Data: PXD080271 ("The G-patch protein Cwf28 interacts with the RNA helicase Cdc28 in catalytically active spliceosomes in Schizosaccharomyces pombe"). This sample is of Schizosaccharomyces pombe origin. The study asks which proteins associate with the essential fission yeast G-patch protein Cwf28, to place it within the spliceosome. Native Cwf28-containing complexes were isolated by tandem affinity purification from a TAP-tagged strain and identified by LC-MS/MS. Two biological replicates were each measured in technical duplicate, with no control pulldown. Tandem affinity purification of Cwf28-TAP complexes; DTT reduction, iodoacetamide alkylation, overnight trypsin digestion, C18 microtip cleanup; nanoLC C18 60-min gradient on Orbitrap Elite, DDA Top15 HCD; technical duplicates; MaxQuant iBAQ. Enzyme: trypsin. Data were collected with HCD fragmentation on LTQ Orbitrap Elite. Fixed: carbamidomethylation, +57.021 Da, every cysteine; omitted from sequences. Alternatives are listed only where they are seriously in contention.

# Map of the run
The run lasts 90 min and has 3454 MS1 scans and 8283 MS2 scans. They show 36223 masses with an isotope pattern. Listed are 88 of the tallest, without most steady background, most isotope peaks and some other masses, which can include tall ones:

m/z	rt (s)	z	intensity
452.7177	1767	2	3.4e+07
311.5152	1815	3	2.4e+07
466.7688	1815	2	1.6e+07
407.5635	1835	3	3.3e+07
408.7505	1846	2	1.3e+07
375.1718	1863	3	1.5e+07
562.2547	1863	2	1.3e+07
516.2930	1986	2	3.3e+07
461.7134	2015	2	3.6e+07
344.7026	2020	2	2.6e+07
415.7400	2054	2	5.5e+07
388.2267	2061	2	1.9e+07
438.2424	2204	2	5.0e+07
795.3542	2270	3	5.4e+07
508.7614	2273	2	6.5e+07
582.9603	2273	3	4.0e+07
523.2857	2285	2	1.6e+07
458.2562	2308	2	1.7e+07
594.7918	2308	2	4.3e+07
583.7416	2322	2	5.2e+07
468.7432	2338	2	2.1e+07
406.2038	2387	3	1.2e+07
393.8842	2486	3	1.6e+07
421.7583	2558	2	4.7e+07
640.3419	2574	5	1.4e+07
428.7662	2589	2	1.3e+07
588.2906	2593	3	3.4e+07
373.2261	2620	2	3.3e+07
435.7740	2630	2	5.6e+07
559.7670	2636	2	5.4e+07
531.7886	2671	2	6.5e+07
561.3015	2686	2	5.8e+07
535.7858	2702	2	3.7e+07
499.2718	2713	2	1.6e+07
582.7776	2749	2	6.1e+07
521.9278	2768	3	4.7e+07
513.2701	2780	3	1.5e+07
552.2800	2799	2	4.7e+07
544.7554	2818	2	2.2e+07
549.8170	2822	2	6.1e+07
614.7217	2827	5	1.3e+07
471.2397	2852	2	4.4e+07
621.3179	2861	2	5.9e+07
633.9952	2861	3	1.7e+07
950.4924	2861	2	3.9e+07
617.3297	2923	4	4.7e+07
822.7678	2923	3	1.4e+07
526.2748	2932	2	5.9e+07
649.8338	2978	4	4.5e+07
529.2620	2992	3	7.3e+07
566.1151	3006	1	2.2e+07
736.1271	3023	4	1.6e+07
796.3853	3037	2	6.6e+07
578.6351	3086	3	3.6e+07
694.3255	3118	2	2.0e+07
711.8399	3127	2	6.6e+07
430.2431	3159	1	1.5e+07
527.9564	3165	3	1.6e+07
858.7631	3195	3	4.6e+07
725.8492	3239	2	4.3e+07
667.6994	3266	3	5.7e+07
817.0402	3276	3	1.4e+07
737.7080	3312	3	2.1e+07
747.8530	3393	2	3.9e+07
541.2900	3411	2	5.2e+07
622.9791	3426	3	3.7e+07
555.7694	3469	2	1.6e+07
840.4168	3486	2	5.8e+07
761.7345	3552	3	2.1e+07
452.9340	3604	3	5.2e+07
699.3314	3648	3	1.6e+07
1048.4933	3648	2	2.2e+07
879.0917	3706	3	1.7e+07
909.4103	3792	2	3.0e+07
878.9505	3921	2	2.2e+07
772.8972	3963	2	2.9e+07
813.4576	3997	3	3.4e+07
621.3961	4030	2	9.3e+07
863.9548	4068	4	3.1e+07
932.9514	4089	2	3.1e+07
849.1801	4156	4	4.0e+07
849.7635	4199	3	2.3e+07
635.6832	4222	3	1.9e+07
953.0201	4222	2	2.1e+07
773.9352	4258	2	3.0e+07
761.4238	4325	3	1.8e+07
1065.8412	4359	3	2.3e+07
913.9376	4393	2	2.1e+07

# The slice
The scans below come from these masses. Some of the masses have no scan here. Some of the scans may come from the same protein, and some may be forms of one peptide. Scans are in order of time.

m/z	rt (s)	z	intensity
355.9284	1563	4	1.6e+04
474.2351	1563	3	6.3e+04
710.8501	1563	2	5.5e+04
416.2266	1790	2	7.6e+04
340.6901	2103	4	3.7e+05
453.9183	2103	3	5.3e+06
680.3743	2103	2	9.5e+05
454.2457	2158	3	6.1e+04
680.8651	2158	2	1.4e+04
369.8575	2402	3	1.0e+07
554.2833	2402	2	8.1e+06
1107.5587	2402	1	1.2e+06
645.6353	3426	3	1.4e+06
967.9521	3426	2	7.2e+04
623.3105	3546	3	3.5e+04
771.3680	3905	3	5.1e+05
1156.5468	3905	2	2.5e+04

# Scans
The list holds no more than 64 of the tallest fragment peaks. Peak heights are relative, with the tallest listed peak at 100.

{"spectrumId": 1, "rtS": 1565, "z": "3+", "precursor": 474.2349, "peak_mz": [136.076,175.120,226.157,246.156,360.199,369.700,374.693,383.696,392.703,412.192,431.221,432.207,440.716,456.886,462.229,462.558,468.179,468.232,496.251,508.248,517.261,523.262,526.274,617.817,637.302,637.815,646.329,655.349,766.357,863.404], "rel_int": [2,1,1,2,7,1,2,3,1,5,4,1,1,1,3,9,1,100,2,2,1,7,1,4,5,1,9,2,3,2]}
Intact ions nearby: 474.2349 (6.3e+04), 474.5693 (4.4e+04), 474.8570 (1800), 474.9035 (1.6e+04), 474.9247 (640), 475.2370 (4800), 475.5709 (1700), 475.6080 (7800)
Annotated peaks: y1 +R = 175.120 | y2 +A = 246.156 | y3 +N = 360.199 | y4 +Y = 523.262 | y5 +N = 637.302 | y6 +E = 766.357 | y8^2 +PK = 496.251 | y10^2 +SR = 617.817 | y11^2 +G = 646.329 | y11^3 = 431.221 | b6 = 655.349 | b7^2 +E = 392.703 | y11-NH3^2 = 637.815 | b4-H2O = 412.192 | b7-H2O^2 = 383.696 | b8-H2O^2 = 440.716 | precursor-H2O^3 = 468.232 | internal PK = 226.157 | imm. Y = 136.076
Match: EGSRPKENYNAR, 99%
Source protein: Pre-mRNA-splicing factor ATP-dependent RNA helicase-like protein cdc28 (cdc28, Q10752)

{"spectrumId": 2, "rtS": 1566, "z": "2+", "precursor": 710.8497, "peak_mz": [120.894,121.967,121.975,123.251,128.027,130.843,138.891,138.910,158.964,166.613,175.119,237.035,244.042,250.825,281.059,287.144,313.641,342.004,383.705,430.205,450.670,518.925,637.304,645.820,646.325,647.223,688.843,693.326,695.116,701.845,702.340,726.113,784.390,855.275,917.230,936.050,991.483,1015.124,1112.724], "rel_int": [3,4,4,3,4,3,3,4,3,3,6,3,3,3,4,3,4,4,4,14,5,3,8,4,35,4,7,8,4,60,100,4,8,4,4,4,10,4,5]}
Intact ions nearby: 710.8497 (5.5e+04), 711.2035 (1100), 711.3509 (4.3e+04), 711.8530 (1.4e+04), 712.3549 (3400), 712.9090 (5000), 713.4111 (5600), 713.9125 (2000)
Same neutral mass as scan 1, at another charge and at about the same time. Shared peaks include scan 1's y1, y5 and y11^2.
Annotated peaks: y1 +R = 175.119 | y5 = 637.304 | y8 +PKE = 991.483 | y11^2 +GSR = 646.325 | b4 = 430.205 | b7 +PKE = 784.390 | precursor-H2O^2 = 701.845 | precursor-NH3^2 = 702.340
Match: EGSRPKENYNAR, 90%
Source protein: Pre-mRNA-splicing factor ATP-dependent RNA helicase-like protein cdc28 (cdc28, Q10752)

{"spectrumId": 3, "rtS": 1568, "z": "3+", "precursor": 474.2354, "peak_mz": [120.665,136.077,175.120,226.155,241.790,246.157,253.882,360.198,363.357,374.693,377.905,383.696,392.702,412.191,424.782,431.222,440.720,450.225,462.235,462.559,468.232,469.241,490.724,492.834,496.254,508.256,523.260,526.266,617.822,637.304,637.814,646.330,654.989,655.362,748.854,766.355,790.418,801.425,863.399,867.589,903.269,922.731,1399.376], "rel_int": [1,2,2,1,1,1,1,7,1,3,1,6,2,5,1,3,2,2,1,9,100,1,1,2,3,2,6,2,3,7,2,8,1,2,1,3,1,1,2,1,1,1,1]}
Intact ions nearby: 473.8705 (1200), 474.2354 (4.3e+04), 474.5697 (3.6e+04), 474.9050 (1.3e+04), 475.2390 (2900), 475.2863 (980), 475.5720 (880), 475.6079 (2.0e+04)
Same neutral mass as scan 2, in a different charge state and at about the same time. Shared peaks include that scan's y1, y5 and y11^2.
Annotated peaks: y1 +R = 175.120 | y2 +A = 246.157 | y3 +N = 360.198 | y4 +Y = 523.260 | y5 +N = 637.304 | y6 +E = 766.355 | y8^2 +PK = 496.254 | y10^2 +SR = 617.822 | y11^2 +G = 646.330 | y11^3 = 431.222 | b6 = 655.362 | b7^2 +E = 392.702 | y11-NH3^2 = 637.814 | b4-H2O = 412.191 | b7-H2O^2 = 383.696 | b8-H2O^2 = 440.720 | precursor-H2O^3 = 468.232 | internal PK = 226.155 | internal PKEN = 469.241 | imm. Y = 136.077
Match: EGSRPKENYNAR, 99%
Source protein: Pre-mRNA-splicing factor ATP-dependent RNA helicase-like protein cdc28 (cdc28, Q10752)

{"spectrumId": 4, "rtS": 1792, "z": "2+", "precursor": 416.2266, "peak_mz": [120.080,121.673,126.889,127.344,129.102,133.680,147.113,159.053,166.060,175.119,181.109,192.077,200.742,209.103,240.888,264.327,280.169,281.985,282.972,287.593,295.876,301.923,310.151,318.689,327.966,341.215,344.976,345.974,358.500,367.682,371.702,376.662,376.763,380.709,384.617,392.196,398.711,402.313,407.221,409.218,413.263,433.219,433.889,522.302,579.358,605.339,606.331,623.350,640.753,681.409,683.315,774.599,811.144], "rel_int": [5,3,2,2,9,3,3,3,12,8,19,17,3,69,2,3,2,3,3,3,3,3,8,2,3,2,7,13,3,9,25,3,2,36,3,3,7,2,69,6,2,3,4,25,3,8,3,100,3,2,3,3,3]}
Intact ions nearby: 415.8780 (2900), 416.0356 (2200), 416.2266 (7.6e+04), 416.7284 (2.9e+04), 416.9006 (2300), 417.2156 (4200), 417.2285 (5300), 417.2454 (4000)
Annotated peaks: y1 +R = 175.119 | y3 +YA = 409.218 | y4 +L = 522.302 | y5 +T = 623.350 | y6^2 +H = 380.709 | b2 +AH = 209.103 | b3 +T = 310.151 | y3-NH3 = 392.196 | y5-H2O = 605.339 | y6-H2O^2 = 371.702 | a2 = 181.109 | precursor-H2O^2 = 407.221
Match: AHTLYAR, 98%
Source protein: Pre-mRNA-splicing factor ATP-dependent RNA helicase-like protein cdc28 (cdc28, Q10752)

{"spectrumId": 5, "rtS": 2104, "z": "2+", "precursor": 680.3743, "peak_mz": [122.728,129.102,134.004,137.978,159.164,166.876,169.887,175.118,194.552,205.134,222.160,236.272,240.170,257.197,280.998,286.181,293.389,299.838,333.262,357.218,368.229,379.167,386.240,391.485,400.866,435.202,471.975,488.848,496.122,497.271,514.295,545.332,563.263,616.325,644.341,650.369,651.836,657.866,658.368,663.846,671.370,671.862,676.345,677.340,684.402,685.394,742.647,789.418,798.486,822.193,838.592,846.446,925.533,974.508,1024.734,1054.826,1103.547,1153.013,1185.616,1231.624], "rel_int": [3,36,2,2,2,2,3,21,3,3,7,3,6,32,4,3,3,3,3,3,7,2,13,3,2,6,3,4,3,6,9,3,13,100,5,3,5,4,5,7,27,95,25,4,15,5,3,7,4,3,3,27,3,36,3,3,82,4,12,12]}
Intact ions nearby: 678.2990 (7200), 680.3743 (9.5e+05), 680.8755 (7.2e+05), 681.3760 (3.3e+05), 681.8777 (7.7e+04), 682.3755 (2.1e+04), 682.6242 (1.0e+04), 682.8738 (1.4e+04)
Annotated peaks: y1 +R = 175.118 | y3 +ME = 435.202 | y4 +Q = 563.263 | y5 +L = 676.345 | y6 +I = 789.418 | y7 +G = 846.446 | y8 +Q = 974.508 | y9 +E = 1103.547 | y10^2 +K = 616.325 | b2 +KK = 257.197 | b3 +E = 386.240 | b4 +Q = 514.295 | b6 +GI = 684.402 | b8 +LQ = 925.533 | b10 +ME = 1185.616 | b2-NH3 = 240.170 | b3-H2O = 368.229 | b4-NH3 = 497.271 | precursor-H2O^2 = 671.370 | precursor-NH3^2 = 671.862
Match: KKEQGILQMER, 99%
Source protein: Pre-mRNA-splicing factor ATP-dependent RNA helicase-like protein cdc28 (cdc28, Q10752)

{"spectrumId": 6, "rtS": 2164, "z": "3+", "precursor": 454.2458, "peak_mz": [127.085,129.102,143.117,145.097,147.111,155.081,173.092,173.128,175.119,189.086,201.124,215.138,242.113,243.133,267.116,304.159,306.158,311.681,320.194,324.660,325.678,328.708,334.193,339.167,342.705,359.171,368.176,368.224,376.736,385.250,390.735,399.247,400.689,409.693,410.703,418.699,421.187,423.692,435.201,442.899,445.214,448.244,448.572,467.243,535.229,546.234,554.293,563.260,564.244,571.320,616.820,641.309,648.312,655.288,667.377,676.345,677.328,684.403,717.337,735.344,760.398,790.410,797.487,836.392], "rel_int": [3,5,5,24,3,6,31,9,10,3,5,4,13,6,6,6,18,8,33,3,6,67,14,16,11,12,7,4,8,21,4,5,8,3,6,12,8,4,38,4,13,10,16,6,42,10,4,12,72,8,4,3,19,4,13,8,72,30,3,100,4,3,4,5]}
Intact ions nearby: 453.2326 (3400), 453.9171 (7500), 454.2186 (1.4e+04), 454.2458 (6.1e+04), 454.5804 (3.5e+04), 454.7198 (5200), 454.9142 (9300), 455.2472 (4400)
Against scan 5, the neutral mass is about 0.98 Da heavier. Shared peaks include that scan's b6, y1 and y3. Shifted by that mass, divided by the ion's charge: that scan's y4 to 564.244, y5 to 677.328, y6 to 790.410, y10^2 to 616.820.
Annotated peaks: y1 +R = 175.119 | y2 +E = 304.159 | y3 +M = 435.201 | y4 +Q[+0.9840] = 564.244 | y5 +L = 677.328 | y5^2 = 339.167 | y6 +I = 790.410 | y10^2 = 616.820 | b2^2 +KK = 129.102 | b5 +EQG = 571.320 | b6 +I = 684.403 | b6^2 = 342.705 | b7 +L = 797.487 | b7^2 = 399.247 | y4-H2O = 546.234 | b5-NH3 = 554.293 | b6-NH3 = 667.377 | b6-NH3^2 = 334.193 | b7-NH3^2 = 390.735 | precursor-H2O^3 = 448.244 | precursor-NH3^3 = 448.572
Match: KKEQGILQ[+0.9840]MER, 99%
Source protein: Pre-mRNA-splicing factor ATP-dependent RNA helicase-like protein cdc28 (cdc28, Q10752)

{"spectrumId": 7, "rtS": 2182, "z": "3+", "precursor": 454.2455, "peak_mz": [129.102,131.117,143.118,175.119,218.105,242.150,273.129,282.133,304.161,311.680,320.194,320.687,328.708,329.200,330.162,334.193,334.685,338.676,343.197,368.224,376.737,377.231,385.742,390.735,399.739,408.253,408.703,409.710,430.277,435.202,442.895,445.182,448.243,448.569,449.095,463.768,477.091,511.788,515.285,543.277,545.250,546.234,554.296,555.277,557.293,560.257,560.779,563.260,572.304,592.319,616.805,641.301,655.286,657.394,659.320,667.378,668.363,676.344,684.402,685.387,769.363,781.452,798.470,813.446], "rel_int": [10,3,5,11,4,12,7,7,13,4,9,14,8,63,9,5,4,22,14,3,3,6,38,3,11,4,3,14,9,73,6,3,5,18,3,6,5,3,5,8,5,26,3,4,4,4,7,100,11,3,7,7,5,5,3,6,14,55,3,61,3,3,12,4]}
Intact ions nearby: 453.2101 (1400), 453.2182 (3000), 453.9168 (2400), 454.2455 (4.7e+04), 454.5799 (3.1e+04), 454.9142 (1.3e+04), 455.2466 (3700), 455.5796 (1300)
The same precursor as scan 6 and at about the same time. A modification may sit on another residue here, which would move the fragments between the two sites. Recurring here: that scan's b2^2, y1, y2 and y3.
Annotated peaks: y1 +R = 175.119 | y2 +E = 304.161 | y3 +M = 435.202 | y3^2 = 218.105 | y4 +Q = 563.260 | y4^2 = 282.133 | y5 +L = 676.344 | y5^2 = 338.676 | b2^2 +KK = 129.102 | b4 +EQ[+0.9840] = 515.285 | b5 +G = 572.304 | b6 +I = 685.387 | b6^2 = 343.197 | b7 +L = 798.470 | b7^2 = 399.739 | b8^2 +Q = 463.768 | y4-H2O = 545.250 | y4-NH3 = 546.234 | y4-H2O^2 = 273.129 | y5-NH3 = 659.320 | y5-NH3^2 = 330.162 | b3-H2O = 368.224 | b5-H2O = 554.296 | b5-NH3 = 555.277 | b6-H2O = 667.378 | b6-NH3 = 668.363 | b6-H2O^2 = 334.193 | b6-NH3^2 = 334.685 | b7-NH3 = 781.452 | b7-H2O^2 = 390.735 | a6 = 657.394 | precursor-H2O^3 = 448.243 | precursor-NH3^3 = 448.569 | internal LQ = 242.150
Match: KKEQ[+0.9840]GILQMER, 70%; something else, 30%
Source protein: Pre-mRNA-splicing factor ATP-dependent RNA helicase-like protein cdc28 (cdc28, Q10752), if the peptide is right

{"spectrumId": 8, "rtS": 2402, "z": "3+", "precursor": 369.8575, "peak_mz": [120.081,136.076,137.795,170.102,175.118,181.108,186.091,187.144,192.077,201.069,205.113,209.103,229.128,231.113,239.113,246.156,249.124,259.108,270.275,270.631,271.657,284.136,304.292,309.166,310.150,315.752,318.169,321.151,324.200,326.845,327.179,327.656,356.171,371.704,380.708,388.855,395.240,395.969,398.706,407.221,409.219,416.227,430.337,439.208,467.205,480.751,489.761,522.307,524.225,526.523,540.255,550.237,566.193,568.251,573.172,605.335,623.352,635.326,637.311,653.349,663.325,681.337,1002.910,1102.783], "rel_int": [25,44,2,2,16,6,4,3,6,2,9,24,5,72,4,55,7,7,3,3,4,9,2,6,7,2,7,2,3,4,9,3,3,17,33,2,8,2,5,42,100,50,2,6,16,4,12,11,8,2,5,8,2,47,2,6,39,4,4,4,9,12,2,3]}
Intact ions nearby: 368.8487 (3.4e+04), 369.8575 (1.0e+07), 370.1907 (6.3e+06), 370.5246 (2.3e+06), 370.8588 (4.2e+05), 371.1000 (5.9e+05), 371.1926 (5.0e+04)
Compared with scan 4, this peptide measures about 276.11 Da heavier. Recurring here: that scan's y1, y3, y4, y5 and y6^2.
Annotated peaks: y1 +R = 175.118 | y2 +A = 246.156 | y3 +Y = 409.219 | y3^2 = 205.113 | y4 +L = 522.307 | y5 +T = 623.352 | y6^2 +H = 380.708 | y7^2 +A = 416.227 | y8^2 +F = 489.761 | y8^3 = 326.845 | y2-NH3 = 229.128 | y5-H2O = 605.335 | y6-H2O^2 = 371.704 | y7-H2O^2 = 407.221 | y8-H2O^2 = 480.751 | b2-H2O = 259.108 | b4-H2O = 467.205 | b5-H2O = 568.251 | b6-H2O = 681.337 | a2 = 249.124 | internal AH-CO = 181.108 | internal AH = 209.103 | internal HT = 239.113 | internal AHT = 310.150 | internal FAH = 356.171 | imm. F = 120.081 | imm. Y = 136.076
Match: EFAHTLYAR, 99%
Source protein: Pre-mRNA-splicing factor ATP-dependent RNA helicase-like protein cdc28 (cdc28, Q10752)

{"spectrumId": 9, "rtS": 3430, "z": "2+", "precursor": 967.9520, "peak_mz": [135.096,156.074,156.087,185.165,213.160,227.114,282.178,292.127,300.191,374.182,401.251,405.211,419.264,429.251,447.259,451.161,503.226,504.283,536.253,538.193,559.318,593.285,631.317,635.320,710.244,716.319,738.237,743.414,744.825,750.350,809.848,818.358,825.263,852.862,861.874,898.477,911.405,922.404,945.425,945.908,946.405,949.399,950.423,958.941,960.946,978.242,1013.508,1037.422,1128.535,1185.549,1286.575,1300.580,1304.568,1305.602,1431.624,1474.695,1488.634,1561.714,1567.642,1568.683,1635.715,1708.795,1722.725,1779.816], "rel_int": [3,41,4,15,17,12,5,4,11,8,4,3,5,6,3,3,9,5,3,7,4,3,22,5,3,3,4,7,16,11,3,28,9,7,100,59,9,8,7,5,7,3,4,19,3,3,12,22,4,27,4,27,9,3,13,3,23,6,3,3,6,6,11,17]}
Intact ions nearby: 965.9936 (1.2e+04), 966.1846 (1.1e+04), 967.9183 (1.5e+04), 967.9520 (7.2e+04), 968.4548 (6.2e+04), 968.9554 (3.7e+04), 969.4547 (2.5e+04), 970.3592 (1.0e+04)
Annotated peaks: y1 +H = 156.074 | y2 +A = 227.114 | y3 +F = 374.182 | y4 +E = 503.226 | y5 +K = 631.317 | y8 +PAV = 898.477 | y9 +D = 1013.508 | y10 +D = 1128.535 | y11 +G = 1185.549 | y11^2 = 593.285 | y12 +D = 1300.580 | y13 +M = 1431.624 | y13^2 = 716.319 | y14 +G = 1488.634 | y14^2 = 744.825 | y15 +F = 1635.715 | y15^2 = 818.358 | y16 +S = 1722.725 | y16^2 = 861.874 | y17^2 +V = 911.405 | b2 +LV = 213.160 | b3 +S = 300.191 | b4 +F = 447.259 | b5 +G = 504.283 | b6 +M = 635.320 | b7 +D = 750.350 | b9 +GD = 922.404 | b10 +D = 1037.422 | b13 +PAV = 1304.568 | b15 +KE = 1561.714 | b16 +F = 1708.795 | b17 +A = 1779.816 | y15-NH3^2 = 809.848 | y16-H2O^2 = 852.862 | b3-H2O = 282.178 | b4-H2O = 429.251 | b13-H2O = 1286.575 | a2 = 185.165 | a4 = 419.264 | precursor-H2O^2 = 958.941 | internal SFG = 292.127 | internal KEF = 405.211 | internal FGMD = 451.161
Match: LVSFGMDGDDPAVKEFAH, 99%
Source protein: Pre-mRNA-splicing factor ATP-dependent RNA helicase-like protein cdc28 (cdc28, Q10752)

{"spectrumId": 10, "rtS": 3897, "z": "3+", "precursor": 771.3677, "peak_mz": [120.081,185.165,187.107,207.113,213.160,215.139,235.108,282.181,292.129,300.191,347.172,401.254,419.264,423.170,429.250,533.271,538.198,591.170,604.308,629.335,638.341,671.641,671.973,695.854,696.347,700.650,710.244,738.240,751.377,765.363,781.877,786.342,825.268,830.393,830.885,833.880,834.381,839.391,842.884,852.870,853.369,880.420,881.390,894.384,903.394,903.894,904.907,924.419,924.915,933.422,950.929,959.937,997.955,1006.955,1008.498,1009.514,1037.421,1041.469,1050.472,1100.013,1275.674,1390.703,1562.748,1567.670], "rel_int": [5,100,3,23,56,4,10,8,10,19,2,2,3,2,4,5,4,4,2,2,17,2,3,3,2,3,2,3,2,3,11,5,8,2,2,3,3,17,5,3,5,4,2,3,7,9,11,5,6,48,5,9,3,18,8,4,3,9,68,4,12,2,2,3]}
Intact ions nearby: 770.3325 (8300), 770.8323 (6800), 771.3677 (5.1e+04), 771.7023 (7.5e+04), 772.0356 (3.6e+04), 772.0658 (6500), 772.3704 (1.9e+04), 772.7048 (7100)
Compared with scan 9, this peptide measures about 377.19 Da heavier. Shared peaks include scan 9's b2, b3 and b10. Moved by the same mass: that scan's y1 to 533.271 (y4 here), y2 to 604.308 (y5 here), y3 to 751.377 (y6 here), y4 to 880.420 (y7 here), y8 to 1275.674 (y11 here).
Annotated peaks: y4 = 533.271 | y5 +A = 604.308 | y6 +F = 751.377 | y7 +E = 880.420 | y11 = 1275.674 | y11^2 = 638.341 | y12 +D = 1390.703 | y12^2 = 695.854 | y14 +GD = 1562.748 | y14^2 = 781.877 | y15^2 +D = 839.391 | y16^2 +M = 904.907 | y17^2 +G = 933.422 | y18^2 +F = 1006.955 | y18^3 = 671.641 | y19^2 +S = 1050.472 | y19^3 = 700.650 | y20^2 +V = 1100.013 | b2 +LV = 213.160 | b3 +S = 300.191 | b10 = 1037.421 | y11-H2O^2 = 629.335 | y15-H2O^2 = 830.393 | y15-NH3^2 = 830.885 | y17-H2O^2 = 924.419 | y17-NH3^2 = 924.915 | y18-H2O^2 = 997.955 | y19-H2O^2 = 1041.469 | b3-H2O = 282.181 | b4-H2O = 429.250 | a2 = 185.165 | precursor-H2O^3 = 765.363 | internal VS = 187.107 | internal SF-CO = 207.113 | internal TL = 215.139 | internal SF = 235.108 | internal SFG = 292.129 | internal SFGM = 423.170 | imm. F = 120.081 | y18^3 M+1 = 671.973
Match: LVSFGMDGDDPAVKEFAHTLY, 99%
Source protein: Pre-mRNA-splicing factor ATP-dependent RNA helicase-like protein cdc28 (cdc28, Q10752)

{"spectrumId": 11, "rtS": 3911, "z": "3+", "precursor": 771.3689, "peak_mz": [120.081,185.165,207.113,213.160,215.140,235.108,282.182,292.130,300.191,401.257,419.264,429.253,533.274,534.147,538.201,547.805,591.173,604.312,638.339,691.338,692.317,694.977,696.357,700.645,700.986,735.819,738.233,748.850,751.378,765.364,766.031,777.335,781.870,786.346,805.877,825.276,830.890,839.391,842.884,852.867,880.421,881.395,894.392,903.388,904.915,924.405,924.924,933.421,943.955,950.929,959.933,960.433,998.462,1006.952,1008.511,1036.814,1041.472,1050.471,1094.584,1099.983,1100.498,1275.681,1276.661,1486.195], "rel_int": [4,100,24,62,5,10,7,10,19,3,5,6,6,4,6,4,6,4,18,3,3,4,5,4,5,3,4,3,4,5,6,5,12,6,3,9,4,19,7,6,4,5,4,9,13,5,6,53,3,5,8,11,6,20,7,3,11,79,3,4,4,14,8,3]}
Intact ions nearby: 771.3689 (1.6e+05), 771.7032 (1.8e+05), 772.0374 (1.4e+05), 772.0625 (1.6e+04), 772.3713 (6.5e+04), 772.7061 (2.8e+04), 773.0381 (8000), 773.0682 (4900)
Same precursor as scan 10 and at about the same time. The peaks in common include scan 10's y11, y11^2, y14^2, y15^2, y16^2, y17^2, y18^2 and y19^2.
Annotated peaks: y4 = 533.274 | y5 +A = 604.312 | y6 +F = 751.378 | y7 +E = 880.421 | y8 +K = 1008.511 | y11 +PAV = 1275.681 | y11^2 = 638.339 | y14^2 +GDD = 781.870 | y15^2 +D = 839.391 | y16^2 +M = 904.915 | y17^2 +G = 933.421 | y18^2 +F = 1006.952 | y19^2 +S = 1050.471 | b2 +LV = 213.160 | b3 +S = 300.191 | y17-H2O^2 = 924.405 | y19-H2O^2 = 1041.472 | b3-H2O = 282.182 | b4-H2O = 429.253 | a2 = 185.165 | precursor-H2O^3 = 765.364 | internal SF-CO = 207.113 | internal TL = 215.140 | internal SF = 235.108 | internal SFG = 292.130 | imm. F = 120.081
Match: LVSFGMDGDDPAVKEFAHTLY, 99%
Source protein: Pre-mRNA-splicing factor ATP-dependent RNA helicase-like protein cdc28 (cdc28, Q10752)

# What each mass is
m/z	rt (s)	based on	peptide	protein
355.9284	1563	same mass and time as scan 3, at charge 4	EGSRPKENYNAR	cdc28
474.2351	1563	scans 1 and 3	EGSRPKENYNAR	cdc28
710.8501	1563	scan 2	EGSRPKENYNAR	cdc28
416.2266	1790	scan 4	AHTLYAR	cdc28
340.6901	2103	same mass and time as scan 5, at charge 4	KKEQGILQMER	cdc28
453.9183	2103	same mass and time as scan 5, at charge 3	KKEQGILQMER	cdc28
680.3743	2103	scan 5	KKEQGILQMER	cdc28
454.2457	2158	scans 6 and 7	KKEQGILQ[+0.9840]MER	cdc28
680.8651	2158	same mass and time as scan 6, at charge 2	KKEQGILQ[+0.9840]MER	cdc28
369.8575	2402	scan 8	EFAHTLYAR	cdc28
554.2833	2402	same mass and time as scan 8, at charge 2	EFAHTLYAR	cdc28
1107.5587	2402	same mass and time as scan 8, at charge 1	EFAHTLYAR	cdc28
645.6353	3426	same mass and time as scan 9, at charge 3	LVSFGMDGDDPAVKEFAH	cdc28
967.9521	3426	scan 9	LVSFGMDGDDPAVKEFAH	cdc28
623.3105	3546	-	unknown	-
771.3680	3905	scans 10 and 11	LVSFGMDGDDPAVKEFAHTLY	cdc28
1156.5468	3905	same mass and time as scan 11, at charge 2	LVSFGMDGDDPAVKEFAHTLY	cdc28

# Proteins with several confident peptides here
- Scans 1, 2, 3, 4, 5, 6, 8, 9, 10 and 11: 6 peptides of Pre-mRNA-splicing factor ATP-dependent RNA helicase-like protein cdc28 (cdc28, Q10752). These scans cover residues 43-65, 69-80 and 82-92 of its 1055 residues. Scan 7 may belong here too.